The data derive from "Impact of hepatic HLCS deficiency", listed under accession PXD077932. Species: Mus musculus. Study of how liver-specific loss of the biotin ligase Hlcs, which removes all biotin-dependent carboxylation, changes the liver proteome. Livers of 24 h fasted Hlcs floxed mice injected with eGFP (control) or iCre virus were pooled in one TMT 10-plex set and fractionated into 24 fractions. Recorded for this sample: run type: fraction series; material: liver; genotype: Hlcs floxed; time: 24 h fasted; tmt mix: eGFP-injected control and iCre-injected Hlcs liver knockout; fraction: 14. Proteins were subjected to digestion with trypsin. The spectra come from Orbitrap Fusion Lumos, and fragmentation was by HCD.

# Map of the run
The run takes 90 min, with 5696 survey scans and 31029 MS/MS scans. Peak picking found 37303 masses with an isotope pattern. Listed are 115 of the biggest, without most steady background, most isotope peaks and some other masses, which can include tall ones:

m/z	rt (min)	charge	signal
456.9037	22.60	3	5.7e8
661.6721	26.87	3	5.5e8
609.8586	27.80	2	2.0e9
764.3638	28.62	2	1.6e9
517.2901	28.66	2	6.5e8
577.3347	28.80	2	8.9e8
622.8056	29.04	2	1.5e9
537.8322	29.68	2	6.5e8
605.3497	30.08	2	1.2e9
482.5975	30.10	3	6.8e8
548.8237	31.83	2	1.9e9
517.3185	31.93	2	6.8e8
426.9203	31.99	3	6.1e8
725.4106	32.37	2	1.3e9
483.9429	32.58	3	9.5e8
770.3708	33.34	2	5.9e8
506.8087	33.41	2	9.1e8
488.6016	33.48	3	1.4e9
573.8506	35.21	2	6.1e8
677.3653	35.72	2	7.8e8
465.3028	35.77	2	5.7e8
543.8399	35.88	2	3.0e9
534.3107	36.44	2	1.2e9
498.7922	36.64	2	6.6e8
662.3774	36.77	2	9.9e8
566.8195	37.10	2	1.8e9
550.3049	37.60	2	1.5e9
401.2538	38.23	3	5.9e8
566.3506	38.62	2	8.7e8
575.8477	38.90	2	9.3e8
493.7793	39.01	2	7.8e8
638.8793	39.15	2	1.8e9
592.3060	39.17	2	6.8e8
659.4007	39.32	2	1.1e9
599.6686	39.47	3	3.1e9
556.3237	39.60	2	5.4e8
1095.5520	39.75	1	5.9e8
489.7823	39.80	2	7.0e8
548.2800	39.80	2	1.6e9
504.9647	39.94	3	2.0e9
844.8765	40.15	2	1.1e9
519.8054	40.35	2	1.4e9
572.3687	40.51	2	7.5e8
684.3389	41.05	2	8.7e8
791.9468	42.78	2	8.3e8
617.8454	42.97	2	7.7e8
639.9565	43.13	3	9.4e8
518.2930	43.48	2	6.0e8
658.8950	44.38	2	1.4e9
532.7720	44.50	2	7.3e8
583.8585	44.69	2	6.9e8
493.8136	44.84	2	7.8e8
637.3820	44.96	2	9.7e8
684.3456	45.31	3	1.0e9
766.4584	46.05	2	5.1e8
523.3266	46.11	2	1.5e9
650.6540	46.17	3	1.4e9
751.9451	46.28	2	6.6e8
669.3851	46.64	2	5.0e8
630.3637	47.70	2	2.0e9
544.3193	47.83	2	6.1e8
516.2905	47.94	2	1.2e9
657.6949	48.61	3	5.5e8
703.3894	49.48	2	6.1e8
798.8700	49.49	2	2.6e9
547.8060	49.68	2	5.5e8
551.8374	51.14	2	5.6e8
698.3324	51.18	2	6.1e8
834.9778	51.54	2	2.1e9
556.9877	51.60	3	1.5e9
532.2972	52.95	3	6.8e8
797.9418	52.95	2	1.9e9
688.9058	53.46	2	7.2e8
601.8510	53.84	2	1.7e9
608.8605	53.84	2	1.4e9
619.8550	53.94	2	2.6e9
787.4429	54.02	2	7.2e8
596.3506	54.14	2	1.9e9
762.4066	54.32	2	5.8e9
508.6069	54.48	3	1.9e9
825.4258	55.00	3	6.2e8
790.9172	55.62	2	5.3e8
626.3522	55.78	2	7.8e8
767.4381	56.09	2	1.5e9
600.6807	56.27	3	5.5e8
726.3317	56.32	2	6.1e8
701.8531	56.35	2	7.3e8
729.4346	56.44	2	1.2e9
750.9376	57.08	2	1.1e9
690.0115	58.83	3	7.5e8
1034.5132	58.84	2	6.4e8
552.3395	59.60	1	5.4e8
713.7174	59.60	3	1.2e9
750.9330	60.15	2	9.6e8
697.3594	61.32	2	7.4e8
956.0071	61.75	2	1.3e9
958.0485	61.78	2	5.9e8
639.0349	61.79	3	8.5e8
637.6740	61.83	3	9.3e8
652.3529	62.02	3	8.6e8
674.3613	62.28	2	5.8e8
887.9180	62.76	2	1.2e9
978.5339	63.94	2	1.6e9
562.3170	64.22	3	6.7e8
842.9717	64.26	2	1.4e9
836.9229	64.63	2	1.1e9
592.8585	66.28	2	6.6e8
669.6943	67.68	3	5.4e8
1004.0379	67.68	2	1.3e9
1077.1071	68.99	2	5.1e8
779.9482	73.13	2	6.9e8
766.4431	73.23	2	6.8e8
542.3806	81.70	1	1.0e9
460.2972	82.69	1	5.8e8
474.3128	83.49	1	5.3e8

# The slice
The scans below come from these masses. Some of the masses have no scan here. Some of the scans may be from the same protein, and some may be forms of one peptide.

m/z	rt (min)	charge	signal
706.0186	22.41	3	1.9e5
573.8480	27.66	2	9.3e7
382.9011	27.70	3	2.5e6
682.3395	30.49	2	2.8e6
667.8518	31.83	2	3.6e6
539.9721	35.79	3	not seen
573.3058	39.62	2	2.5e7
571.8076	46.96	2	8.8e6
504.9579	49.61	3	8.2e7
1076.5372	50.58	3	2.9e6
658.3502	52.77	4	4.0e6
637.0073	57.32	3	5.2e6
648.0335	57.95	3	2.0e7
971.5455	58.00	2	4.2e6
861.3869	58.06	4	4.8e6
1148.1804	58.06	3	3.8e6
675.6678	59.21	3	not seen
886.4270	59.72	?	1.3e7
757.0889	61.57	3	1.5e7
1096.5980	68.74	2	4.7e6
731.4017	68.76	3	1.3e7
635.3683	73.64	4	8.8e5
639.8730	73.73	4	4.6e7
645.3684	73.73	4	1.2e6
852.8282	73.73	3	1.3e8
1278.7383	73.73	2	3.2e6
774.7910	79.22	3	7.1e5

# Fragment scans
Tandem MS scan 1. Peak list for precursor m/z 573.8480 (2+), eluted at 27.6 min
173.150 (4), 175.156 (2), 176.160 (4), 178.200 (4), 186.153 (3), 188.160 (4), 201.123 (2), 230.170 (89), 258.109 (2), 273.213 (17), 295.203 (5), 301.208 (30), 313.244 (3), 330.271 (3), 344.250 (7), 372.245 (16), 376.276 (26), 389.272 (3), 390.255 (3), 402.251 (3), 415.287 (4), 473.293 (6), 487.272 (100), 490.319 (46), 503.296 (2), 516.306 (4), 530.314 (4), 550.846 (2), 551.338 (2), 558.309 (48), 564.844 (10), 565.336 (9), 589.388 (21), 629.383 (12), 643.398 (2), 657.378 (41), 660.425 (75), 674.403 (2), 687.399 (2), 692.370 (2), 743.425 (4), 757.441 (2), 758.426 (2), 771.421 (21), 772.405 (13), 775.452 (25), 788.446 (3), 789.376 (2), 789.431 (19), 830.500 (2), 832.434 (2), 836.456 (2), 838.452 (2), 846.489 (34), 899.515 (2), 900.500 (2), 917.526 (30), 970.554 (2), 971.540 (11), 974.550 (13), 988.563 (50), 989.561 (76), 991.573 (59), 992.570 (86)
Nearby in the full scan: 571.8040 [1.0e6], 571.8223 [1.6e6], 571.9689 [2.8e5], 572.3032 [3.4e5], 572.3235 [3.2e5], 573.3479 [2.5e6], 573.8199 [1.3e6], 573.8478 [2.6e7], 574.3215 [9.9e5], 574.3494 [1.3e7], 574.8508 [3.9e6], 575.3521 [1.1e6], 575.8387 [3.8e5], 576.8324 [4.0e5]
Interpretation: [+229.1629]-AADAVNK[+229.1629] [0.99]
Protein: Sorting nexin-2 (Snx2, Q9CWK8)
Identified fragments:
mz,ion
376.276,y1
490.319,y2
589.388,y3
660.425,y4
775.452,y5
846.489,y6
301.208,b1
372.245,b2
487.272,b3
558.309,b4
657.378,b5
771.421,b6
473.293,y2-NH3
643.398,y4-NH3
757.441,y5-H2O
758.426,y5-NH3
273.213,a1
344.250,a2
530.314,a4
629.383,a5
743.425,a6
564.844,parent-H2O++
565.336,parent-NH3++
258.109,internal-ADA
230.170,intact tag

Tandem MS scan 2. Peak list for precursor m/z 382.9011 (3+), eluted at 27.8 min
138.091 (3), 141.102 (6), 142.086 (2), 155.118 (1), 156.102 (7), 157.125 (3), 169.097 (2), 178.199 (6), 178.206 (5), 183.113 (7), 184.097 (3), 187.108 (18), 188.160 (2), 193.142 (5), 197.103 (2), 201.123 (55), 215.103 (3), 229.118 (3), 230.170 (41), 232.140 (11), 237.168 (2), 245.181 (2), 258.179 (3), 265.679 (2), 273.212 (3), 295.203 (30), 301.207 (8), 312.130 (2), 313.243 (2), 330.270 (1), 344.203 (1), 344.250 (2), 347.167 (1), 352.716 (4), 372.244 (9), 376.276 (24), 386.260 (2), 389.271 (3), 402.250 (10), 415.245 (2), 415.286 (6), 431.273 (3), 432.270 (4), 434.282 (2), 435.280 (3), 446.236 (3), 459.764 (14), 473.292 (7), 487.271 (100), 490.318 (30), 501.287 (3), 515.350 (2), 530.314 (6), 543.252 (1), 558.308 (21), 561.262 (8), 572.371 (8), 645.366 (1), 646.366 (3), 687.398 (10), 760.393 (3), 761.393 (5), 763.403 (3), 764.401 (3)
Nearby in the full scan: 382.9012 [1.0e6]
The same neutral mass as scan 1, at another charge and at about the same time. Shared peaks include that scan's b1, b2, b3, b4, y1 and y2.
Interpretation: [+229.1629]-AADAVNK[+229.1629] [0.95]
Protein: Sorting nexin-2 (Snx2, Q9CWK8)
Identified fragments:
mz,ion
376.276,y1
490.318,y2
301.207,b1
372.244,b2
487.271,b3
558.308,b4
473.292,y2-NH3
273.212,a1
344.250,a2
530.314,a4
230.170,intact tag

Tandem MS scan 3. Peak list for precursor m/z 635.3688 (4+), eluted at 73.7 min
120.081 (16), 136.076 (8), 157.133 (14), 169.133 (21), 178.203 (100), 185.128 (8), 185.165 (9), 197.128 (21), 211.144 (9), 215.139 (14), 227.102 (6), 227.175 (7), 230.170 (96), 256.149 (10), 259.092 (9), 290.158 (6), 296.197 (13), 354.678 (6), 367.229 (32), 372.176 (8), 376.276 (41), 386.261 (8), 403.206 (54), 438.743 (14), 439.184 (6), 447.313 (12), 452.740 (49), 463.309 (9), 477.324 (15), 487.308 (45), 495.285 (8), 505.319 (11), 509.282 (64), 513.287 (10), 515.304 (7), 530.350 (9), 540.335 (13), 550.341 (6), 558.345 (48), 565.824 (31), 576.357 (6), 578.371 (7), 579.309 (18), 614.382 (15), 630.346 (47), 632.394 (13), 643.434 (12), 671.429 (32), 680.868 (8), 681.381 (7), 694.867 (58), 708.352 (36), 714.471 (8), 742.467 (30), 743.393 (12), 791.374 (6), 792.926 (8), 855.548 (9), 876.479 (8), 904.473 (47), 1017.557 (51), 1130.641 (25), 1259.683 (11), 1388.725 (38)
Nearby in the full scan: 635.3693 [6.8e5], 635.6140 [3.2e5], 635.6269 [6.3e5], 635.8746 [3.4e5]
Interpretation: none found

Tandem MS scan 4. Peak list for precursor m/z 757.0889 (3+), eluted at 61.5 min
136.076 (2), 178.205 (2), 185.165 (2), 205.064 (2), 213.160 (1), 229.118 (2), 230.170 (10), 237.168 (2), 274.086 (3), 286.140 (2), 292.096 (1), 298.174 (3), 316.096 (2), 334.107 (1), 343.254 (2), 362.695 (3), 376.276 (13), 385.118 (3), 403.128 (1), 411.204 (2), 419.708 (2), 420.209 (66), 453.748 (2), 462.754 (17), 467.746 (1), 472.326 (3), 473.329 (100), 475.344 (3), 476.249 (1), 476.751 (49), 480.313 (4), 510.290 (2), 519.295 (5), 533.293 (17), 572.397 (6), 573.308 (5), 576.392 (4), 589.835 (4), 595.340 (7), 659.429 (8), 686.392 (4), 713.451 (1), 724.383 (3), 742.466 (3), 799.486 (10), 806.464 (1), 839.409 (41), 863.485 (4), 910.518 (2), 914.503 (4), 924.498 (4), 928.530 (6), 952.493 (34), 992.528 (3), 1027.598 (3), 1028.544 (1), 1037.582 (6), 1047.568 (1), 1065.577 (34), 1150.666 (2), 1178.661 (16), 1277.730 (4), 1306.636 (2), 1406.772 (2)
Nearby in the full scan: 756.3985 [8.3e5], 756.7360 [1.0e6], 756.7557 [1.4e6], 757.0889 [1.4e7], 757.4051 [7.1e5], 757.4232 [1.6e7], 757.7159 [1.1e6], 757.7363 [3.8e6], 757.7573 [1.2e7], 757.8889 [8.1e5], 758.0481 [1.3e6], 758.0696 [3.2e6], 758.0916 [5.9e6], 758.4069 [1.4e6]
Interpretation: [+229.1629]-LHDEDLLLVEGM[+15.9949]SVPK[+229.1629] [0.99]
Protein: Bifunctional UDP-N-acetylglucosamine 2-epimerase/N-acetylmannosamine kinase (Gne, Q91WG8)
Identified fragments:
mz,ion
376.276,y1
473.329,y2
237.168,y2++
572.397,y3
659.429,y4
806.464,y5
863.485,y6
992.528,y7
343.254,b1
480.313,b2
595.340,b3
298.174,b3++
724.383,b4
362.695,b4++
839.409,b5
420.209,b5++
952.493,b6
476.751,b6++
1065.577,b7
533.293,b7++
1178.661,b8
589.835,b8++
1277.730,b9
1406.772,b10
742.466,y5-CH4SO
799.486,y6-CH4SO
928.530,y7-CH4SO
1027.598,y8-CH4SO
411.204,b5-H2O++
467.746,b6-H2O++
1047.568,b7-H2O
924.498,a6
1037.582,a7
1150.666,a8
185.165,internal-LV-CO
205.064,internal-GM[+15.9949]
213.160,internal-LV
229.118,internal-DL
274.086,internal-GM[+15.9949]S-H2O
286.140,internal-VEG
292.096,internal-GM[+15.9949]S
316.096,internal-EGM[+15.9949]-H2O
334.107,internal-EGM[+15.9949]
230.170,intact tag

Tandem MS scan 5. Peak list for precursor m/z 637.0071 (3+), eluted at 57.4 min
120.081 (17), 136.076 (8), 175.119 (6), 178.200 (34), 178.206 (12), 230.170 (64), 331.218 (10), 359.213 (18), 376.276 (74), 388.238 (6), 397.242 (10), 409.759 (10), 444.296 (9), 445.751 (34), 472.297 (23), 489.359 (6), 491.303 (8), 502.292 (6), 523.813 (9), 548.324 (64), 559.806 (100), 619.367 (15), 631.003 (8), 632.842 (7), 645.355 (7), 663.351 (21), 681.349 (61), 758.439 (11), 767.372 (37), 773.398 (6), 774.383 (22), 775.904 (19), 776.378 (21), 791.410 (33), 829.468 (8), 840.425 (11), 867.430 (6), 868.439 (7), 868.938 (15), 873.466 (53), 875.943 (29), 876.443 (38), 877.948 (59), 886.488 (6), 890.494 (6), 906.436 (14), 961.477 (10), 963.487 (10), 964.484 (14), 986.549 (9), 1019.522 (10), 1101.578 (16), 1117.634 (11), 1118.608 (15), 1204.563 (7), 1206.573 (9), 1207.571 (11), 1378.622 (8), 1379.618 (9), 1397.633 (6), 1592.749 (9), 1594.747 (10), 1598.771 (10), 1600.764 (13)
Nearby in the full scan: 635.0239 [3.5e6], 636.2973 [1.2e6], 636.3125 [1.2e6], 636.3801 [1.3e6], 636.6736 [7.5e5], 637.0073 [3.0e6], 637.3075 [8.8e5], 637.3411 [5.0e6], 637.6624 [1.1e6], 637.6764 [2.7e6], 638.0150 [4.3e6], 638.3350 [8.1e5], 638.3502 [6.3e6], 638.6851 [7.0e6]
Interpretation: [+229.1629]-EIFRDLDQDGDK[+229.1629] [0.99]
Protein: 45 kDa calcium-binding protein (Sdf4, Q61112)
Identified fragments:
mz,ion
376.276,y1
491.303,y2
548.324,y3
663.351,y4
791.410,y5
906.436,y6
1019.522,y7
775.904,y11++
359.213,b1
472.297,b2
619.367,b3
388.238,b4++
890.494,b5
445.751,b5++
502.292,b6++
1118.608,b7
559.806,b7++
681.349,b9++
767.372,b11++
773.398,y5-H2O
774.383,y5-NH3
758.439,b4-NH3
873.466,b5-NH3
986.549,b6-NH3
1101.578,b7-NH3
331.218,a1
631.003,parent-H2O+++
120.081,imm(F)
230.170,intact tag

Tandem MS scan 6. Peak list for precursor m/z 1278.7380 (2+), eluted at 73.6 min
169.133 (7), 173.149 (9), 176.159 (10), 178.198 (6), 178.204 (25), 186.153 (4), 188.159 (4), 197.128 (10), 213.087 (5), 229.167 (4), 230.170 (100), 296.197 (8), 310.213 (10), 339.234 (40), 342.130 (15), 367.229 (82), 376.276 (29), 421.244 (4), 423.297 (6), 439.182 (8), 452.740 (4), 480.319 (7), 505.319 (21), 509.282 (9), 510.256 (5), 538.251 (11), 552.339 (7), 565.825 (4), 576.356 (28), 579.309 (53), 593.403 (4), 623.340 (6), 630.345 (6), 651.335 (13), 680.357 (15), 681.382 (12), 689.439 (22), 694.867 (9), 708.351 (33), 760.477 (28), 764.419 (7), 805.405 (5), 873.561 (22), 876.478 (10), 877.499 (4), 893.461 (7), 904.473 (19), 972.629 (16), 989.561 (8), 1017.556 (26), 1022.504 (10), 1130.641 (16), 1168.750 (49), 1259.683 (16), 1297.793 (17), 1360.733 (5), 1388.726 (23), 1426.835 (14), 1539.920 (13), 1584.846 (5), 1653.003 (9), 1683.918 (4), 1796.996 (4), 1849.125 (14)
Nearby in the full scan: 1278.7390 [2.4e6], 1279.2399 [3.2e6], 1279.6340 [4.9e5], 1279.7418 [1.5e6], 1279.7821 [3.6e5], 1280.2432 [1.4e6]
Interpretation: [+229.1629]-HPDEPVLLEEPVVLALAEK[+229.1629] [0.99]
Protein: Aldo-keto reductase family 1 member A1 (Akr1a1, Q9JII6)
Identified fragments:
mz,ion
376.276,y1
505.319,y2
576.356,y3
689.439,y4
760.477,y5
873.561,y6
972.629,y7
1168.750,y9
1297.793,y10
1426.835,y11
1539.920,y12
1653.003,y13
1849.125,y15
367.229,b1
579.309,b3
708.351,b4
805.405,b5
904.473,b6
1017.556,b7
1130.641,b8
1259.683,b9
630.345,b9++
1388.726,b10
694.867,b10++
1584.846,b12
1683.918,b13
1796.996,b14
339.234,a1
680.357,a4
876.478,a6
989.561,a7
1360.733,a10
169.133,internal-PV-CO
197.128,internal-PV
213.087,internal-PD
296.197,internal-PVV
310.213,internal-PVL
342.130,internal-PDE
423.297,internal-PVLL
439.182,internal-PDEP
480.319,internal-PVVLA
538.251,internal-PDEPV
552.339,internal-PVLLE
593.403,internal-PVVLAL
651.335,internal-PDEPVL
681.382,internal-PVLLEE
230.170,intact tag

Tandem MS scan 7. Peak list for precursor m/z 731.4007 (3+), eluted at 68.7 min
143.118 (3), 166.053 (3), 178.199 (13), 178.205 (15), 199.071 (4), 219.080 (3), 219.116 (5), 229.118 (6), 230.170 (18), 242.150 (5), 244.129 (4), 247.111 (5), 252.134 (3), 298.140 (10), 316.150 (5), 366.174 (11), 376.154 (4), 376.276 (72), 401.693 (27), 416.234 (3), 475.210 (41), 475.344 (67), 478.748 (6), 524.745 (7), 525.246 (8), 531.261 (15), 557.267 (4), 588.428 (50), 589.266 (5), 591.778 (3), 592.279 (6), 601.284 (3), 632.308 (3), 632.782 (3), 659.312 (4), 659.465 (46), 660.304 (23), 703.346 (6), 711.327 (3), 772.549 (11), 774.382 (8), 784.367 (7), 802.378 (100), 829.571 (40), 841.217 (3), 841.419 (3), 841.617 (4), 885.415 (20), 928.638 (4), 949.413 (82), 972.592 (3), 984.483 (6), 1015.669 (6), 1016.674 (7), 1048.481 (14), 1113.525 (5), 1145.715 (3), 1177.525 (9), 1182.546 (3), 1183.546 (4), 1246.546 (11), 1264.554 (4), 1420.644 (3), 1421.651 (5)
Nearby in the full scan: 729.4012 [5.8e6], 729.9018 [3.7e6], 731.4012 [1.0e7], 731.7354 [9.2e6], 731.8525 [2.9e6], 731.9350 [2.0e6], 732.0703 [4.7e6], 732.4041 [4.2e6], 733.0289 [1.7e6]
Interpretation: [+229.1629]-GEDEAAM[+15.9949]VESVGLALVK[+229.1629] [0.99]
Protein: Bifunctional UDP-N-acetylglucosamine 2-epimerase/N-acetylmannosamine kinase (Gne, Q91WG8)
Identified fragments:
mz,ion
376.276,y1
475.344,y2
588.428,y3
659.465,y4
772.549,y5
829.571,y6
928.638,y7
1015.669,y8
416.234,b2
531.261,b3
660.304,b4
802.378,b6
949.413,b7
1048.481,b8
1177.525,b9
1264.554,b10
1420.644,b12
784.367,b6-H2O
885.415,b7-CH4SO
984.483,b8-CH4SO
1113.525,b9-CH4SO
1246.546,b10-H2O
632.308,a4
774.382,a6
219.080,internal-AM[+15.9949]
219.116,internal-M[+15.9949]V-CO
229.118,internal-VE
242.150,internal-GLA
244.129,internal-SVG
247.111,internal-M[+15.9949]V
298.140,internal-VES-H2O
316.150,internal-VES
376.154,internal-M[+15.9949]VE
230.170,intact tag
1016.674,y8 isotope

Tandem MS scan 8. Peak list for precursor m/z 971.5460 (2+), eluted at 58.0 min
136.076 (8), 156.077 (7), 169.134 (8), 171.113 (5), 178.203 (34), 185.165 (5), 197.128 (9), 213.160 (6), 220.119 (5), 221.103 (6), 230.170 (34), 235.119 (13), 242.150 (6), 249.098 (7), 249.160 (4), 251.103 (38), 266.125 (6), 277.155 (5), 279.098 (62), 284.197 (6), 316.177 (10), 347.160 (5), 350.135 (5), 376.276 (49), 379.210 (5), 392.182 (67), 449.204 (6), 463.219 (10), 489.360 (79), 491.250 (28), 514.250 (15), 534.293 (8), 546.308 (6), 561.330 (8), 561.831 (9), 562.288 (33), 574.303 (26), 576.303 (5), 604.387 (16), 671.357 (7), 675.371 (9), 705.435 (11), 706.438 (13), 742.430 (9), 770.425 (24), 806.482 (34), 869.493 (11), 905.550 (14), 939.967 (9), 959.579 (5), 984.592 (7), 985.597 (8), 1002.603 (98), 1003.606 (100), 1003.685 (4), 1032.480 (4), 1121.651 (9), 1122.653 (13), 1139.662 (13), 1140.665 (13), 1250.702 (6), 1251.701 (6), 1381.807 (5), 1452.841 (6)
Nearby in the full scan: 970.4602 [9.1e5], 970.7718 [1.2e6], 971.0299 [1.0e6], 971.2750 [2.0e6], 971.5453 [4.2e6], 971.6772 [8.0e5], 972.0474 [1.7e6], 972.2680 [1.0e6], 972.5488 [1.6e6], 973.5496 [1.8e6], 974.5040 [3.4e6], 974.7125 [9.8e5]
Interpretation: DYIVALQHPVTTDIK[+229.1629] [0.99]
Protein: Bifunctional UDP-N-acetylglucosamine 2-epimerase/N-acetylmannosamine kinase (Gne, Q91WG8)
Identified fragments:
mz,ion
376.276,y1
489.360,y2
604.387,y3
705.435,y4
806.482,y5
905.550,y6
1002.603,y7
1139.662,y8
279.098,b2
392.182,b3
491.250,b4
562.288,b5
675.371,b6
984.592,y7-H2O
1121.651,y8-H2O
561.330,y8-H2O++
1250.702,y9-NH3
251.103,a2
534.293,a5
169.134,internal-PV-CO
171.113,internal-VA
185.165,internal-IV-CO
197.128,internal-PV
213.160,internal-IV
235.119,internal-HP
242.150,internal-LQ
249.160,internal-YI-CO
266.125,internal-QH
277.155,internal-YI
284.197,internal-IVA
379.210,internal-LQH
514.250,internal-PVTTD
136.076,imm(Y)
230.170,intact tag
561.831,y8-H2O++ isotope
985.597,y7-H2O isotope
1003.606,y7 isotope
1122.653,y8-H2O isotope
1140.665,y8 isotope
1251.701,y9-NH3 isotope

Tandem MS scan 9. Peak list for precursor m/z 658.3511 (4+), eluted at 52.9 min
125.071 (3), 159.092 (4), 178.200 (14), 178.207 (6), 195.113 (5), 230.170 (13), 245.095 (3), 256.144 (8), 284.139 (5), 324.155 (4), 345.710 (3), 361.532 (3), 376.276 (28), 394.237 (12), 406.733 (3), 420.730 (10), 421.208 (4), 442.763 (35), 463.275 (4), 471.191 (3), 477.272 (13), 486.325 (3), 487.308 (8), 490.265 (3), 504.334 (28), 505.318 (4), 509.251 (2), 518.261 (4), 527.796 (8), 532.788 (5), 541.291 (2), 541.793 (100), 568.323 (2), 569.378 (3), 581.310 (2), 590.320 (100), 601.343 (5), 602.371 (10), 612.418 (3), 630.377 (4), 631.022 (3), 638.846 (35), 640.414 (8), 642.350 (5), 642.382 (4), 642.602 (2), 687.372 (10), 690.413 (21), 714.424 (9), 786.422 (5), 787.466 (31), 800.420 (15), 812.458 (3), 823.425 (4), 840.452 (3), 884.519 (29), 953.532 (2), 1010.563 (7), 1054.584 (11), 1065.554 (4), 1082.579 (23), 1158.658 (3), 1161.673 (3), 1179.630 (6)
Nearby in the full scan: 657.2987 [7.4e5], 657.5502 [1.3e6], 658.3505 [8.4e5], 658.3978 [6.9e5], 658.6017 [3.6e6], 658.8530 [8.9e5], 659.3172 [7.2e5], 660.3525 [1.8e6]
Interpretation: [+229.1629]-GGRPNEIEPPPPEM[+15.9949]PPWQK[+229.1629] [0.99]
Protein: Protein FAM98B (Fam98b, Q80VD1) (or a close relative)
Identified fragments:
mz,ion
376.276,y1
504.334,y2
690.413,y3
345.710,y3++
787.466,y4
394.237,y4++
884.519,y5
442.763,y5++
840.452,b6
420.730,b6++
953.532,b7
477.272,b7++
1082.579,b8
541.793,b8++
1179.630,b9
590.320,b9++
638.846,b10++
687.372,b11++
800.420,b13++
486.325,y2-H2O
487.308,y2-NH3
823.425,b6-NH3
1065.554,b8-NH3
532.788,b8-H2O++
581.310,b9-H2O++
812.458,a6
1054.584,a8
642.350,parent-CH4SO++++
195.113,internal-PP
245.095,internal-M[+15.9949]P
256.144,internal-PW-CO
284.139,internal-PW
324.155,internal-EPP
421.208,internal-EPPP
471.191,internal-PPEM[+15.9949]
509.251,internal-PPWQ
518.261,internal-PPPPE
159.092,imm(W)
230.170,intact tag
642.602,parent-CH4SO++++ isotope

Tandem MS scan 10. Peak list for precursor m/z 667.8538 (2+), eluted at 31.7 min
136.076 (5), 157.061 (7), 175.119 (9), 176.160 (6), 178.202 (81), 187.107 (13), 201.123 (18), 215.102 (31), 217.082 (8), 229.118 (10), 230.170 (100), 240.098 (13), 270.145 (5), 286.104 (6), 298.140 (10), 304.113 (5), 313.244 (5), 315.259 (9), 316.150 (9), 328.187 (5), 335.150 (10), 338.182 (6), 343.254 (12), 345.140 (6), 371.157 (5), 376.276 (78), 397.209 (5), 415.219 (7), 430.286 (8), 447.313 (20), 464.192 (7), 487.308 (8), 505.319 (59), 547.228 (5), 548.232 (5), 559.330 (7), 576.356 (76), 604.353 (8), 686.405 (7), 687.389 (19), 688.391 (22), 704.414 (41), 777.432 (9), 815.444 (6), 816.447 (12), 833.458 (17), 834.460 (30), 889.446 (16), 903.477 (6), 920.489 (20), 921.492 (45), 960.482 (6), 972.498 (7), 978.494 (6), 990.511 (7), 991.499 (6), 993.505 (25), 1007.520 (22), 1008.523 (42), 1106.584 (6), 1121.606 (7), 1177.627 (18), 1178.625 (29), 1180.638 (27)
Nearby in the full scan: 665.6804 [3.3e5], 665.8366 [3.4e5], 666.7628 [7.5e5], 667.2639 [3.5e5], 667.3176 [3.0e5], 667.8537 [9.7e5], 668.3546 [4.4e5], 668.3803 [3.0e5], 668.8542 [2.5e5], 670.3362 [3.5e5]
Interpretation: VDLSSEQAEK[+229.1629] [0.99]
Protein: Protein FAM98B (Fam98b, Q80VD1)
Identified fragments:
mz,ion
376.276,y1
505.319,y2
576.356,y3
704.414,y4
833.458,y5
920.489,y6
1007.520,y7
215.102,b2
328.187,b3
415.219,b4
487.308,y2-H2O
559.330,y3-NH3
686.405,y4-H2O
687.389,y4-NH3
815.444,y5-H2O
397.209,b4-H2O
187.107,a2
286.104,internal-SSE-H2O
298.140,internal-DLS-H2O
304.113,internal-SSE
316.150,internal-DLS
345.140,internal-SEQ
230.170,intact tag

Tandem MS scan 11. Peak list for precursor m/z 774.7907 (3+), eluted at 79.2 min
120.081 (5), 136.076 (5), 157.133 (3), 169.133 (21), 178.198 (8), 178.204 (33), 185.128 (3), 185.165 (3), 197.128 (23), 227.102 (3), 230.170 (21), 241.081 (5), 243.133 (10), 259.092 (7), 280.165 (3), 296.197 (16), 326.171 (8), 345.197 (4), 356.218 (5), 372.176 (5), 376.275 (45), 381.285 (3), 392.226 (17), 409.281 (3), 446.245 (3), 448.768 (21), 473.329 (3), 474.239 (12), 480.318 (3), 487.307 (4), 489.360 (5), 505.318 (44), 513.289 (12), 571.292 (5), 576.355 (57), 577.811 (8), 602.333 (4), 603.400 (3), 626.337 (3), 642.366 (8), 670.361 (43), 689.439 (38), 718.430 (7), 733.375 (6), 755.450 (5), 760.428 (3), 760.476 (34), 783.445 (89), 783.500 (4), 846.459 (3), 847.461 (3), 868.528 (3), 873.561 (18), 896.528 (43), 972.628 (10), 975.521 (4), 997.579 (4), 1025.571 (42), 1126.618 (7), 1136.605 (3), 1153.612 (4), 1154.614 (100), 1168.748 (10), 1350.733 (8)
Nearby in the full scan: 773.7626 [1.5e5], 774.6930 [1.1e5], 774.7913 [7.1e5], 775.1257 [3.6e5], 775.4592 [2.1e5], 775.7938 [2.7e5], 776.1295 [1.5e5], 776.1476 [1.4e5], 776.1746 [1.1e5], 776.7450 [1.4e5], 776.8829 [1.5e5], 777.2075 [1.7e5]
Against scan 6, the neutral mass is about 234.11 Da lighter. The peaks in common include that scan's y1, y2, y3, y4, y5, y6, y7 and y9. Shifted by that mass: scan 6's b3 to 345.197 (b1 here), b4 to 474.239 (b2 here), b5 to 571.292 (b3 here), b6 to 670.361 (b4 here), b7 to 783.445 (b5 here).
Interpretation: [+229.1629]-DEPVLLEEPVVLALAEK[+229.1629] [0.99]
Protein: Aldo-keto reductase family 1 member A1 (Akr1a1, Q9JII6)
Identified fragments:
mz,ion
376.275,y1
505.318,y2
576.355,y3
689.439,y4
760.476,y5
873.561,y6
972.628,y7
1168.748,y9
345.197,b1
474.239,b2
571.292,b3
670.361,b4
783.445,b5
896.528,b6
1025.571,b7
1154.614,b8
1350.733,b10
487.307,y2-H2O
280.165,y3-NH3++
1136.605,b8-H2O
446.245,a2
642.366,a4
755.450,a5
868.528,a6
997.579,a7
1126.618,a8
157.133,internal-LA-CO
169.133,internal-PV-CO
185.128,internal-LA
197.128,internal-PV
227.102,internal-EP
241.081,internal-EE-H2O
243.133,internal-LE
259.092,internal-EE
296.197,internal-PVV
326.171,internal-EPV
356.218,internal-LLE
372.176,internal-LEE
409.281,internal-PVVL
480.318,internal-PVVLA
230.170,intact tag

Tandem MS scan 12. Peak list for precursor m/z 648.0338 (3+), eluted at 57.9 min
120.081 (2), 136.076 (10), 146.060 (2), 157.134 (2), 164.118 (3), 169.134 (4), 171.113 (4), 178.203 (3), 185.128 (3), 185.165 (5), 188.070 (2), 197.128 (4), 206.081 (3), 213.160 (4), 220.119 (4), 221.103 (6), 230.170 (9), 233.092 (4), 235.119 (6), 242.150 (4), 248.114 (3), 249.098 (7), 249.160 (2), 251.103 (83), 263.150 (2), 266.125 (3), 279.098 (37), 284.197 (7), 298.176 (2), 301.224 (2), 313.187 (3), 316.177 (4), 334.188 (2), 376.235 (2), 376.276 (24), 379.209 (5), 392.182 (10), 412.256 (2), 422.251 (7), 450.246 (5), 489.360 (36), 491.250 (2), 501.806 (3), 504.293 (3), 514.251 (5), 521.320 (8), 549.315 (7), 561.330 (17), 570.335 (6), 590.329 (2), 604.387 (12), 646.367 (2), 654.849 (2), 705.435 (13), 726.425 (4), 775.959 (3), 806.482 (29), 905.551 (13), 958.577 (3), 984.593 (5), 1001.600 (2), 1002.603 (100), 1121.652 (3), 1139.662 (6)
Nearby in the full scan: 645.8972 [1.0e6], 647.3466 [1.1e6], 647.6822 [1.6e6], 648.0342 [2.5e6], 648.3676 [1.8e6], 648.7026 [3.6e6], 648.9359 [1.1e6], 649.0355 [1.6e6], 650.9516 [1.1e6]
The same neutral mass as scan 8, in a different charge state and at about the same time. The peaks in common include that scan's y1, y2, y3, y4, y5, y6, y7 and y8.
Interpretation: DYIVALQHPVTTDIK[+229.1629] [0.99]
Protein: Bifunctional UDP-N-acetylglucosamine 2-epimerase/N-acetylmannosamine kinase (Gne, Q91WG8)
Identified fragments:
mz,ion
376.276,y1
489.360,y2
604.387,y3
705.435,y4
806.482,y5
905.551,y6
1002.603,y7
501.806,y7++
1139.662,y8
570.335,y8++
726.425,y11++
775.959,y12++
279.098,b2
392.182,b3
491.250,b4
984.593,y7-H2O
1121.652,y8-H2O
561.330,y8-H2O++
251.103,a2
157.134,internal-AL-CO
169.134,internal-PV-CO
171.113,internal-VA
185.128,internal-AL
185.165,internal-IV-CO
197.128,internal-PV
213.160,internal-IV
235.119,internal-HP
242.150,internal-LQ
266.125,internal-QH
284.197,internal-IVA
298.176,internal-PVT
313.187,internal-ALQ
334.188,internal-HPV
379.209,internal-LQH
412.256,internal-VALQ
450.246,internal-ALQH
514.251,internal-PVTTD
136.076,imm(Y)
230.170,intact tag

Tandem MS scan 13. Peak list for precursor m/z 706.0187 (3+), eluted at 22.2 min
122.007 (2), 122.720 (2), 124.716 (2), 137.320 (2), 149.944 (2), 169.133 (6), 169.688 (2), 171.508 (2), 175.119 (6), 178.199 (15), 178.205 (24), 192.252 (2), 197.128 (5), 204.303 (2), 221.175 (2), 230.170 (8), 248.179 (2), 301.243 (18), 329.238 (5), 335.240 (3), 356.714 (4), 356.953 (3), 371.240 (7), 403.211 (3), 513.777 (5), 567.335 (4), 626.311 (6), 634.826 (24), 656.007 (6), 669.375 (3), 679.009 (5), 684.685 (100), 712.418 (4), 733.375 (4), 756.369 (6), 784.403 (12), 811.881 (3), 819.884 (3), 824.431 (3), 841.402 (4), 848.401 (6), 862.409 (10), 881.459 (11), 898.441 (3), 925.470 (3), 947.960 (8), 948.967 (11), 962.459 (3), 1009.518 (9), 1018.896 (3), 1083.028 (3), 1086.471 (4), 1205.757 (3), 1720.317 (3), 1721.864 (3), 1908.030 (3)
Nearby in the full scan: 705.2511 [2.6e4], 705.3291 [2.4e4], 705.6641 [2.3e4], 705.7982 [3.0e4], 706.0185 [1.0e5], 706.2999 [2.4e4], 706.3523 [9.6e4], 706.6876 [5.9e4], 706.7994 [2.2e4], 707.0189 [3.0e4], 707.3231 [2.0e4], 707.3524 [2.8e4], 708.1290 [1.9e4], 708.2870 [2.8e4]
Interpretation: [+229.1629]-VM[+15.9949]EGADNQGAGEQGRPVR [0.99]
Protein: Y-box-binding protein 1 (Ybx1, P62960)
Identified fragments:
mz,ion
175.119,y1
371.240,y3
712.418,y6
356.714,y6++
513.777,y10++
634.826,y12++
756.369,y15++
329.238,b1
733.375,b5
848.401,b6
567.335,y5-NH3
824.431,y7-NH3
881.459,y8-NH3
1009.518,y10-NH3
626.311,y12-NH3++
811.881,y16-H2O++
669.375,b5-CH4SO
784.403,b6-CH4SO
898.441,b7-CH4SO
301.243,a1
684.685,parent-CH4SO+++
230.170,intact tag

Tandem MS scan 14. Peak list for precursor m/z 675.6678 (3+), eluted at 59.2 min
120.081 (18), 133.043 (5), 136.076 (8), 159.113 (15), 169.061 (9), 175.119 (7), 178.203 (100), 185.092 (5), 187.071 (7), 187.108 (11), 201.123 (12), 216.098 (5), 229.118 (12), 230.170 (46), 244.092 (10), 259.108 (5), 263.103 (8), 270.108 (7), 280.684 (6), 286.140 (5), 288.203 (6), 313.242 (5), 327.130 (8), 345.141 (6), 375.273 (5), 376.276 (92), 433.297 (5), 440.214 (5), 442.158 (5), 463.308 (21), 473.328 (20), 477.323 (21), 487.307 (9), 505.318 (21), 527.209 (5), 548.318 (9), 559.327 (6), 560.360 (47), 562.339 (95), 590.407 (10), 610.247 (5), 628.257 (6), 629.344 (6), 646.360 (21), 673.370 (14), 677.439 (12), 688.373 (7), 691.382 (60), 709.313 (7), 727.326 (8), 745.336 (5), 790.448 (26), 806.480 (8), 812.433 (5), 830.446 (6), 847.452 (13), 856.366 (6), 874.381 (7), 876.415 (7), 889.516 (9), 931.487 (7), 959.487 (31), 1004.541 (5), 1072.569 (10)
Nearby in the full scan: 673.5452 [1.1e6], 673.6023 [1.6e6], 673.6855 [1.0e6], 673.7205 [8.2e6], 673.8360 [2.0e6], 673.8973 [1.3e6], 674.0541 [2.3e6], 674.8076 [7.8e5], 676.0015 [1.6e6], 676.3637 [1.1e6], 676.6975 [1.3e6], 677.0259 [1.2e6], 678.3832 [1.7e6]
Interpretation: SVGDGETVEFDVVEGEK[+229.1629] [0.99]
Protein: Y-box-binding protein 1 (Ybx1, P62960) (or a close relative)
Identified fragments:
mz,ion
376.276,y1
505.318,y2
562.339,y3
691.382,y4
790.448,y5
889.516,y6
1004.541,y7
187.108,b2
745.336,b8
874.381,b9
487.307,y2-H2O
673.370,y4-H2O
527.209,b6-H2O
628.257,b7-H2O
727.326,b8-H2O
856.366,b9-H2O
159.113,a2
169.061,internal-GE-H2O
187.071,internal-GE
201.123,internal-TV
229.118,internal-VE
263.103,internal-FD
286.140,internal-VEG
120.081,imm(F)
230.170,intact tag

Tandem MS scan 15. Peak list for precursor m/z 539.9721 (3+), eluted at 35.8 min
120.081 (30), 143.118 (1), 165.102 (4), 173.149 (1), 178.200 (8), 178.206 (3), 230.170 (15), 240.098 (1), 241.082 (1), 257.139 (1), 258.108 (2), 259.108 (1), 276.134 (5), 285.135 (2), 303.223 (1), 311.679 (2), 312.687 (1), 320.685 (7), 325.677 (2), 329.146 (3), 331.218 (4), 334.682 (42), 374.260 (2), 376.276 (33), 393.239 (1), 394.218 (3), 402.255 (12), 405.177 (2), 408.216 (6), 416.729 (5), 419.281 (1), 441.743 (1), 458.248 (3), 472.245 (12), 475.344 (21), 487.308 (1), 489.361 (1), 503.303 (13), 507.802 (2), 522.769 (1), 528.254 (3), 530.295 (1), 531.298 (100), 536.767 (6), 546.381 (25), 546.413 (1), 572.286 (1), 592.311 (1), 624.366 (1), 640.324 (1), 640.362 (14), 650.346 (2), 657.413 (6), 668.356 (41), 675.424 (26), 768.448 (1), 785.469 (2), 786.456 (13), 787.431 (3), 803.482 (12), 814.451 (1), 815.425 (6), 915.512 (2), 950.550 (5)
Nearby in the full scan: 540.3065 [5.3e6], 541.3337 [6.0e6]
Interpretation: [+229.1629]-TAEHFQEAVK[+229.1629] [0.99]
Protein: 45 kDa calcium-binding protein (Sdf4, Q61112)
Identified fragments:
mz,ion
376.276,y1
475.344,y2
546.381,y3
675.424,y4
803.482,y5
950.550,y6
331.218,b1
402.255,b2
531.298,b3
668.356,b4
334.682,b4++
815.425,b5
408.216,b5++
472.245,b6++
536.767,b7++
572.286,b8++
657.413,y4-H2O
785.469,y5-H2O
786.456,y5-NH3
393.239,y5-H2O++
650.346,b4-H2O
325.677,b4-H2O++
528.254,b7-NH3++
303.223,a1
374.260,a2
503.303,a3
640.362,a4
787.431,a5
240.098,internal-QE-H2O
257.139,internal-HF-CO
258.108,internal-QE
276.134,internal-FQ
285.135,internal-HF
329.146,internal-QEA
405.177,internal-FQE
120.081,imm(F)
230.170,intact tag

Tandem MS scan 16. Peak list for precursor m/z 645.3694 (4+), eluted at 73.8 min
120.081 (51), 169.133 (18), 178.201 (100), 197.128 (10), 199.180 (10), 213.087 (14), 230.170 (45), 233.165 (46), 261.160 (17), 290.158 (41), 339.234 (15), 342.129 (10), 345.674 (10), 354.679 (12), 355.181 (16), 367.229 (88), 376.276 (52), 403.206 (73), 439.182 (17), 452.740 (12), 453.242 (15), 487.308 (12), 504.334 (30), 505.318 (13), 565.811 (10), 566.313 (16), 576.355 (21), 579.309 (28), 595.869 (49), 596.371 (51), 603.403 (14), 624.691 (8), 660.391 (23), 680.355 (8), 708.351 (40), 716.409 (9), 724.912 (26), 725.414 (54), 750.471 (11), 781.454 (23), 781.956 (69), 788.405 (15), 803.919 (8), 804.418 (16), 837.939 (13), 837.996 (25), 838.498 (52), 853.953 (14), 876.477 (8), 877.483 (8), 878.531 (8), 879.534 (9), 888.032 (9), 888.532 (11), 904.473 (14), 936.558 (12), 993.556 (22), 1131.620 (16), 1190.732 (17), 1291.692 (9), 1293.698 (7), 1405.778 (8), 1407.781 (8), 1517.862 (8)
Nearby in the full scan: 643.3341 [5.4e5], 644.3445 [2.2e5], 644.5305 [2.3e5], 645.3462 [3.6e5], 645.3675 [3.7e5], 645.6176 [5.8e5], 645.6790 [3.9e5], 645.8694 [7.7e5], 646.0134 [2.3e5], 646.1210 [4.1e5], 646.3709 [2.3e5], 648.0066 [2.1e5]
Interpretation: none found

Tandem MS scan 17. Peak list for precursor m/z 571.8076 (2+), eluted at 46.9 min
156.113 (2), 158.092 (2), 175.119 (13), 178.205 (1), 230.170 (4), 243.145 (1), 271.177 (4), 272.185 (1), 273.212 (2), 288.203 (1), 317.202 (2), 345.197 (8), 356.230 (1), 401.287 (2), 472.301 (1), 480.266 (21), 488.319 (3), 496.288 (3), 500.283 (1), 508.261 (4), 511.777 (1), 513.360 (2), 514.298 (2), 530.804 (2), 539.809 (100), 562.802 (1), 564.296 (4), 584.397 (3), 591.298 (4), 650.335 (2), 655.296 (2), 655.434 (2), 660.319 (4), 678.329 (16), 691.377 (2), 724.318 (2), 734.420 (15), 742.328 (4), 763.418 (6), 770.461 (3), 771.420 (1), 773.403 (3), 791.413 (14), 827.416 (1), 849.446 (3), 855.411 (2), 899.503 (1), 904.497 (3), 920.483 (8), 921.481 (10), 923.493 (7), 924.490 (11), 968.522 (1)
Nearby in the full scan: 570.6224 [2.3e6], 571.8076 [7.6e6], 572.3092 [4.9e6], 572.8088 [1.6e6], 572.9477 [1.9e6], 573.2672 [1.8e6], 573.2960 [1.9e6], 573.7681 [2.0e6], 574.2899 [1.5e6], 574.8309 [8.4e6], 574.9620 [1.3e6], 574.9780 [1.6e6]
Interpretation: [+229.1629]-DYM[+15.9949]SIIR [0.99]
Protein: Bifunctional UDP-N-acetylglucosamine 2-epimerase/N-acetylmannosamine kinase (Gne, Q91WG8)
Identified fragments:
mz,ion
175.119,y1
288.203,y2
401.287,y3
488.319,y4
345.197,b1
508.261,b2
655.296,b3
742.328,b4
855.411,b5
158.092,y1-NH3
271.177,y2-NH3
734.420,y6-CH4SO
591.298,b3-CH4SO
678.329,b4-CH4SO
724.318,b4-H2O
791.413,b5-CH4SO
904.497,b6-CH4SO
317.202,a1
480.266,a2
827.416,a5
539.809,parent-CH4SO++
562.802,parent-H2O++
230.170,intact tag

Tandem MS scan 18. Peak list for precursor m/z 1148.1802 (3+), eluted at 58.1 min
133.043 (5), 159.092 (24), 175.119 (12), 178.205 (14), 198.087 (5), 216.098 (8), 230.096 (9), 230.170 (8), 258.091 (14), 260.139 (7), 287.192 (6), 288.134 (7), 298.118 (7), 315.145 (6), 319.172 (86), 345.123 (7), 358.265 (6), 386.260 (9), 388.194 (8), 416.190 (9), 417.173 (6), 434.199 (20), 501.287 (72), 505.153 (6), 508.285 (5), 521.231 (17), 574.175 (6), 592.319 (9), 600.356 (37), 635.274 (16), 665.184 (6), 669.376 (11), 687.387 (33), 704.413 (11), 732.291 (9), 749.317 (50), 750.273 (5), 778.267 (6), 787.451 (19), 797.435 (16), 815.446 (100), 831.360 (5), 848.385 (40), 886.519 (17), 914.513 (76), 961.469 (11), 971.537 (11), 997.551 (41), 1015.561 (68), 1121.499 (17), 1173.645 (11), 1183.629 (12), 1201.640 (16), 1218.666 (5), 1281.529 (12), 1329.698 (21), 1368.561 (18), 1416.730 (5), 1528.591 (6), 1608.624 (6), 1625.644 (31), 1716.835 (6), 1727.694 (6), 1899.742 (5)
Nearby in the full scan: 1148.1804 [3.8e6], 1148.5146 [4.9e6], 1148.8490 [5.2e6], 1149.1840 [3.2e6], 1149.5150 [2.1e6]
Interpretation: [+229.1629]-GVDVSQVTWQSQGDTPC[+57.0215]SC[+57.0215]C[+57.0215]IVNNSN[+0.9840]GSR [0.99]
Protein: Ketohexokinase (Khk, P97328)
Identified fragments:
mz,ion
175.119,y1
319.172,y3
434.199,y4
521.231,y5
635.274,y6
749.317,y7
848.385,y8
961.469,y9
1121.499,y10
1281.529,y11
1368.561,y12
1528.591,y13
1625.644,y14
287.192,b1
386.260,b2
501.287,b3
600.356,b4
687.387,b5
815.446,b6
914.513,b7
1015.561,b8
1201.640,b9
1329.698,b10
1416.730,b11
1716.835,b14
416.190,y4-H2O
417.173,y4-NH3
732.291,y7-NH3
831.360,y8-NH3
1608.624,y14-NH3
669.376,b5-H2O
797.435,b6-H2O
997.551,b8-H2O
1183.629,b9-H2O
358.265,a2
787.451,a6
886.519,a7
1173.645,a9
198.087,internal-SQ-H2O
216.098,internal-SQ
230.096,internal-PC[+57.0215]-CO
258.091,internal-PC[+57.0215]
260.139,internal-TW-CO
288.134,internal-TW
315.145,internal-WQ
345.123,internal-PC[+57.0215]S
505.153,internal-PC[+57.0215]SC[+57.0215]
665.184,internal-PC[+57.0215]SC[+57.0215]C[+57.0215]
778.267,internal-PC[+57.0215]SC[+57.0215]C[+57.0215]I
133.043,imm(C(cam))
159.092,imm(W)
230.170,intact tag

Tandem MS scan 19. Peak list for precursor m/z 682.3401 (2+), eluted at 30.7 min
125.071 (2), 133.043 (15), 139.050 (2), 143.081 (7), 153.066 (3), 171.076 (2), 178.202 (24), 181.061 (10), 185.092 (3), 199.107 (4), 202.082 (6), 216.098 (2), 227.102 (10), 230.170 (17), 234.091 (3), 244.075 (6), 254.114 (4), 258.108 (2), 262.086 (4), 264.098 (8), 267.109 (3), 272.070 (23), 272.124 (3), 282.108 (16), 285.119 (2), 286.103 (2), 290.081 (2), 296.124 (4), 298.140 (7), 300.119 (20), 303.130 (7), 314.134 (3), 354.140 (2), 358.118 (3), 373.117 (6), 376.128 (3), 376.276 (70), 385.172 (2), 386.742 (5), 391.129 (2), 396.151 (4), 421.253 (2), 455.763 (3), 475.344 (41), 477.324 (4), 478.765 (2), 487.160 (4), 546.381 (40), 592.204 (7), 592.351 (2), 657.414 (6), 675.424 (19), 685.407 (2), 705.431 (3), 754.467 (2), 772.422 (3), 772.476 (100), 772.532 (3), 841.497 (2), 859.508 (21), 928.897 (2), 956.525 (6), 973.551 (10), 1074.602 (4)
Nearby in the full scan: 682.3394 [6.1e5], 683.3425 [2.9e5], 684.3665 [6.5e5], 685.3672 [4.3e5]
Interpretation: [+42.0106]-SC[+57.0215]TNSPEAVK[+229.1629] [0.99]
Protein: Protein MON2 homolog (Mon2, Q80TL7)
Identified fragments:
mz,ion
376.276,y1
475.344,y2
546.381,y3
675.424,y4
772.476,y5
386.742,y5++
859.508,y6
973.551,y7
1074.602,y8
290.081,b2
391.129,b3
592.204,b5
657.414,y4-H2O
754.467,y5-H2O
841.497,y6-H2O
421.253,y6-H2O++
956.525,y7-NH3
478.765,y7-NH3++
272.070,b2-H2O
373.117,b3-H2O
487.160,b4-H2O
262.086,a2
185.092,internal-SP
199.107,internal-PE-CO
202.082,internal-NS
216.098,internal-TN
227.102,internal-PE
285.119,internal-TNS-H2O
296.124,internal-SPE-H2O
298.140,internal-PEA
303.130,internal-TNS
314.134,internal-SPE
358.118,internal-C[+57.0215]TN-H2O
376.128,internal-C[+57.0215]TN
385.172,internal-SPEA
133.043,imm(C(cam))
230.170,intact tag

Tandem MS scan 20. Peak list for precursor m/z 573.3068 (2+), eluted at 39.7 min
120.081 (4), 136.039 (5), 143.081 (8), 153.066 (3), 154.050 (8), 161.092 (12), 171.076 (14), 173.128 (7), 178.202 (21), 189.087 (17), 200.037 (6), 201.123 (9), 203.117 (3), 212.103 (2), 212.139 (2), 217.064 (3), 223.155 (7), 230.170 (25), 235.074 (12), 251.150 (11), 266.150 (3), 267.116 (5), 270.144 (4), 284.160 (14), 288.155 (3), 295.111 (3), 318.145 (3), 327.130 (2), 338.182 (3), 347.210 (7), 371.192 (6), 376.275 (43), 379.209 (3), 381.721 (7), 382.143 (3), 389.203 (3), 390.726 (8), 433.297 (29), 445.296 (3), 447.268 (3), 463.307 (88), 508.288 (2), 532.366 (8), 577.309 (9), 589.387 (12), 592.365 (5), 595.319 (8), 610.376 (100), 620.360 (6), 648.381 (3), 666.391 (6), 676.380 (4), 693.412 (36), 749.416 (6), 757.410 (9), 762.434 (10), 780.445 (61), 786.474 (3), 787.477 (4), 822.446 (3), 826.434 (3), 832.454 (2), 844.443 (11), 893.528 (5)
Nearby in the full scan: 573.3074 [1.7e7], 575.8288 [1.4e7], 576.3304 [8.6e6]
Interpretation: TSLSM[+15.9949]FSK[+229.1629] [0.99]
Protein: Sorting nexin-2 (Snx2, Q9CWK8)
Identified fragments:
mz,ion
376.275,y1
463.307,y2
610.376,y3
757.410,y4
379.209,y4++
844.443,y5
189.087,b2
389.203,b4
445.296,y2-H2O
592.365,y3-H2O
693.412,y4-CH4SO
347.210,y4-CH4SO++
780.445,y5-CH4SO
826.434,y5-H2O
893.528,y6-CH4SO
171.076,b2-H2O
284.160,b3-H2O
371.192,b4-H2O
161.092,a2
173.128,internal-SL-CO
201.123,internal-SL
217.064,internal-SM[+15.9949]-H2O
235.074,internal-SM[+15.9949]
267.116,internal-M[+15.9949]F-CO
270.144,internal-SLS-H2O
288.155,internal-SLS
295.111,internal-M[+15.9949]F
382.143,internal-SM[+15.9949]F
120.081,imm(F)
230.170,intact tag

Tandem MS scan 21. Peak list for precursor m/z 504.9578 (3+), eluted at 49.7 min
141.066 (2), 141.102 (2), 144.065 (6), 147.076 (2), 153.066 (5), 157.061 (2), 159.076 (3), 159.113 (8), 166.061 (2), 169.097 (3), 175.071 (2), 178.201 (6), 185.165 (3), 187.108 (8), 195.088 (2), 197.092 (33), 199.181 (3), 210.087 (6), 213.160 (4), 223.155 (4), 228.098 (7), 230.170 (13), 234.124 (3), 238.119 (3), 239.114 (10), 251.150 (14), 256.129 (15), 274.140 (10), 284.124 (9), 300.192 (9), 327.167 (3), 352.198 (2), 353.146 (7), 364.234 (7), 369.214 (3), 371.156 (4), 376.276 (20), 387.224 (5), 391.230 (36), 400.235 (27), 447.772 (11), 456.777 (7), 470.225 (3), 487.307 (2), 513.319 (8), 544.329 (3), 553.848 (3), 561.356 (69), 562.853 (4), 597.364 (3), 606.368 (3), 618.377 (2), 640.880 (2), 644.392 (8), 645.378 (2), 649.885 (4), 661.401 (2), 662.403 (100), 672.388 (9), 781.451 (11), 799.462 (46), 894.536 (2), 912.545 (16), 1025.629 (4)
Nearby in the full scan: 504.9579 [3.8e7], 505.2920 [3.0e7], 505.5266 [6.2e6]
Interpretation: [+42.0106]-TASSVLLHTGQK[+229.1629] [0.99]
Protein: Aldo-keto reductase family 1 member A1 (Akr1a1, Q9JII6)
Identified fragments:
mz,ion
376.276,y1
561.356,y3
662.403,y4
799.462,y5
400.235,y5++
912.545,y6
456.777,y6++
1025.629,y7
513.319,y7++
562.853,y8++
606.368,y9++
649.885,y10++
144.065,b1
487.307,y2-NH3
544.329,y3-NH3
644.392,y4-H2O
645.378,y4-NH3
781.451,y5-H2O
391.230,y5-H2O++
894.536,y6-H2O
447.772,y6-H2O++
553.848,y8-H2O++
597.364,y9-H2O++
640.880,y10-H2O++
197.092,b2-H2O
284.124,b3-H2O
371.156,b4-H2O
470.225,b5-H2O
187.108,a2
274.140,a3
141.066,internal-AS-H2O
147.076,internal-SS-CO
157.061,internal-SS-H2O
159.076,internal-AS
175.071,internal-SS
185.165,internal-VL-CO
213.160,internal-VL
223.155,internal-LH-CO
239.114,internal-HT
251.150,internal-LH
300.192,internal-SVL
352.198,internal-LHT
364.234,internal-LLH
387.224,internal-SSVL
230.170,intact tag

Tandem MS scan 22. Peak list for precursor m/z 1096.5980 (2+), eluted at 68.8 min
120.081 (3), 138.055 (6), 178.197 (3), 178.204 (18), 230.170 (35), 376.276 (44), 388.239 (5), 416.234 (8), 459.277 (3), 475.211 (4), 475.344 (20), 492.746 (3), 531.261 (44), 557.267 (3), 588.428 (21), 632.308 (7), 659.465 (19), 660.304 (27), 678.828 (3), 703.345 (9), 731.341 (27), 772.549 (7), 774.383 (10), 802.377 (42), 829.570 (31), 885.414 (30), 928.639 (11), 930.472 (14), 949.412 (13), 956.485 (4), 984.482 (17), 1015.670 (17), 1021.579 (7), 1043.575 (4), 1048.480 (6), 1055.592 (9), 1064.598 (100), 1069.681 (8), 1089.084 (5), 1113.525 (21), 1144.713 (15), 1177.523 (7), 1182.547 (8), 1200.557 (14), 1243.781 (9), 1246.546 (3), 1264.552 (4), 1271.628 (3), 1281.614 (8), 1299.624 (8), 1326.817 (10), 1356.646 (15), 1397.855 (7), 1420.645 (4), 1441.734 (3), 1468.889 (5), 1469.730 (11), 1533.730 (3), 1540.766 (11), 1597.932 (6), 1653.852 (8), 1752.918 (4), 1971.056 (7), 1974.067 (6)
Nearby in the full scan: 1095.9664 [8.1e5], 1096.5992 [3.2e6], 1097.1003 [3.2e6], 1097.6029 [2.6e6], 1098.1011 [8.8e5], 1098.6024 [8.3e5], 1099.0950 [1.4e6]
Same neutral mass as scan 7, at another charge and at about the same time. Recurring here: that scan's y1, y2, y3, y4, y5, y6, y7 and y8.
Interpretation: [+229.1629]-GEDEAAM[+15.9949]VESVGLALVK[+229.1629] [0.99]
Protein: Bifunctional UDP-N-acetylglucosamine 2-epimerase/N-acetylmannosamine kinase (Gne, Q91WG8)
Identified fragments:
mz,ion
376.276,y1
475.344,y2
588.428,y3
659.465,y4
772.549,y5
829.570,y6
928.639,y7
1015.670,y8
1144.713,y9
1243.781,y10
416.234,b2
531.261,b3
660.304,b4
731.341,b5
802.377,b6
949.412,b7
1048.480,b8
1177.523,b9
1264.552,b10
1420.645,b12
1533.730,b13
1326.817,y11-CH4SO
1397.855,y12-CH4SO
1468.889,y13-CH4SO
1597.932,y14-CH4SO
885.414,b7-CH4SO
984.482,b8-CH4SO
1113.525,b9-CH4SO
1200.557,b10-CH4SO
1246.546,b10-H2O
1299.624,b11-CH4SO
1356.646,b12-CH4SO
1469.730,b13-CH4SO
1540.766,b14-CH4SO
1653.852,b15-CH4SO
1752.918,b16-CH4SO
388.239,a2
632.308,a4
703.345,a5
774.383,a6
1064.598,parent-CH4SO++
230.170,intact tag

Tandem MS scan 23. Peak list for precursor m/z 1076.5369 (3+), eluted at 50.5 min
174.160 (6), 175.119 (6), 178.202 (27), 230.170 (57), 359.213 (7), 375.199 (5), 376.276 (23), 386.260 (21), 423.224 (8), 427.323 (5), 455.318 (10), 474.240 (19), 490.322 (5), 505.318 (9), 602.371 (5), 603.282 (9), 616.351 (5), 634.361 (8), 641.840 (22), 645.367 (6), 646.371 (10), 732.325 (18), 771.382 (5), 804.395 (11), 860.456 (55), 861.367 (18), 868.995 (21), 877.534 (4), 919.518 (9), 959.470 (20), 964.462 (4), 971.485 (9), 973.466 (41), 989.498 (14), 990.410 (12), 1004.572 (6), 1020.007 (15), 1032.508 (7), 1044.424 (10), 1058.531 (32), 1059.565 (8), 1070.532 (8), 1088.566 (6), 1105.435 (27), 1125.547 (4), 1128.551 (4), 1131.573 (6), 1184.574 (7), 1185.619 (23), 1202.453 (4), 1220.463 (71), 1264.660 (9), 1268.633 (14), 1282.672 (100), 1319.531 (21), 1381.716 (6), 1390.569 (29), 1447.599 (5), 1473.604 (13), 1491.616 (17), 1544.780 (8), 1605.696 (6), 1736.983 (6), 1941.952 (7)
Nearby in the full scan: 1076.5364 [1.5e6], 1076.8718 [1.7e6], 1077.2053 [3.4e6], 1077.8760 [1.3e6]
Interpretation: [+229.1629]-EDEEEEDDVATPK[+229.1629]PPVEPEEEK[+229.1629] [0.99]
Protein: Cytoplasmic dynein 1 intermediate chain 2 (Dync1i2, O88487)
Identified fragments:
mz,ion
376.276,y1
505.318,y2
634.361,y3
860.456,y5
989.498,y6
1088.566,y7
1185.619,y8
1282.672,y9
641.840,y9++
1736.983,y11
868.995,y11++
919.518,y12++
1004.572,y14++
359.213,b1
474.240,b2
603.282,b3
732.325,b4
861.367,b5
990.410,b6
1105.435,b7
1220.463,b8
1319.531,b9
1390.569,b10
1491.616,b11
973.466,b13++
1184.574,b17++
616.351,y3-H2O
971.485,y6-H2O
1264.660,y9-H2O
1202.453,b8-H2O
1473.604,b11-H2O
964.462,b13-H2O++
423.224,internal-PPVE
427.323,internal-PK[+229.1629]-CO
455.318,internal-PK[+229.1629]
877.534,internal-PK[+229.1629]PPVE
230.170,intact tag

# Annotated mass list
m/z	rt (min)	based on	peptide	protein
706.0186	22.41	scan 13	[+229.1629]-VM[+15.9949]EGADNQGAGEQGRPVR	Ybx1
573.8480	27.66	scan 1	[+229.1629]-AADAVNK[+229.1629]	Snx2
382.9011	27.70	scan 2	[+229.1629]-AADAVNK[+229.1629]	Snx2
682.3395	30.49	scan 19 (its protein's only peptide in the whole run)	[+42.0106]-SC[+57.0215]TNSPEAVK[+229.1629]	Mon2 (rests on one peptide)
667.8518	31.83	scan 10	VDLSSEQAEK[+229.1629]	Fam98b
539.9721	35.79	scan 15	[+229.1629]-TAEHFQEAVK[+229.1629]	Sdf4
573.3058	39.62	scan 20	TSLSM[+15.9949]FSK[+229.1629]	Snx2
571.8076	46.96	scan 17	[+229.1629]-DYM[+15.9949]SIIR	Gne
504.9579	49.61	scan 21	[+42.0106]-TASSVLLHTGQK[+229.1629]	Akr1a1
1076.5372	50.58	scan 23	[+229.1629]-EDEEEEDDVATPK[+229.1629]PPVEPEEEK[+229.1629]	Dync1i2
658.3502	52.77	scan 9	[+229.1629]-GGRPNEIEPPPPEM[+15.9949]PPWQK[+229.1629]	Fam98b (or a close relative)
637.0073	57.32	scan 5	[+229.1629]-EIFRDLDQDGDK[+229.1629]	Sdf4
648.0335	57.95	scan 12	DYIVALQHPVTTDIK[+229.1629]	Gne
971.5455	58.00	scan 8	DYIVALQHPVTTDIK[+229.1629]	Gne
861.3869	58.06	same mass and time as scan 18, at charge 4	[+229.1629]-GVDVSQVTWQSQGDTPC[+57.0215]SC[+57.0215]C[+57.0215]IVNNSN[+0.9840]GSR	Khk
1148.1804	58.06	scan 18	[+229.1629]-GVDVSQVTWQSQGDTPC[+57.0215]SC[+57.0215]C[+57.0215]IVNNSN[+0.9840]GSR	Khk
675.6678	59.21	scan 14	SVGDGETVEFDVVEGEK[+229.1629]	Ybx1 (or a close relative)
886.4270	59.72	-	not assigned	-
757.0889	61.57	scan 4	[+229.1629]-LHDEDLLLVEGM[+15.9949]SVPK[+229.1629]	Gne
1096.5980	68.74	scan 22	[+229.1629]-GEDEAAM[+15.9949]VESVGLALVK[+229.1629]	Gne
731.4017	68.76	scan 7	[+229.1629]-GEDEAAM[+15.9949]VESVGLALVK[+229.1629]	Gne
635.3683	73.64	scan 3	not assigned	-
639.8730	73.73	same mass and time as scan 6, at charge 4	[+229.1629]-HPDEPVLLEEPVVLALAEK[+229.1629]	Akr1a1
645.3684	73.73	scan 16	not assigned	-
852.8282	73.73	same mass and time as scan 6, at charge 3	[+229.1629]-HPDEPVLLEEPVVLALAEK[+229.1629]	Akr1a1
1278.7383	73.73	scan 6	[+229.1629]-HPDEPVLLEEPVVLALAEK[+229.1629]	Akr1a1
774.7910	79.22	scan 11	[+229.1629]-DEPVLLEEPVVLALAEK[+229.1629]	Akr1a1

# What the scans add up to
- Scans 1, 2 and 20: 2 peptides of Sorting nexin-2 (Snx2, Q9CWK8). These scans cover residues 168-175 and 288-294 of its 519 residues.
- Scans 4, 7, 8, 12, 17 and 22: 4 peptides of Bifunctional UDP-N-acetylglucosamine 2-epimerase/N-acetylmannosamine kinase (Gne, Q91WG8). These scans cover residues 78-94, 196-202, 213-227 and 603-618 of its 722 residues.
- Scans 5 and 15: 2 peptides of 45 kDa calcium-binding protein (Sdf4, Q61112). These scans cover residues 130-139 and 239-250 of its 361 residues.
- Scans 6, 11 and 21: 3 peptides of Aldo-keto reductase family 1 member A1 (Akr1a1, Q9JII6). These scans cover residues 2-13 and 222-240 of its 325 residues.
- Scans 9 and 10: 2 peptides of Protein FAM98B (Fam98b, Q80VD1). These scans cover residues 197-206 and 309-327 of its 429 residues. 1 of the peptides could also come from a close relative.
- Scans 13 and 14: 2 peptides of Y-box-binding protein 1 (Ybx1, P62960). These scans cover residues 100-116 and 215-232 of its 322 residues. 1 of the peptides could also come from a close relative.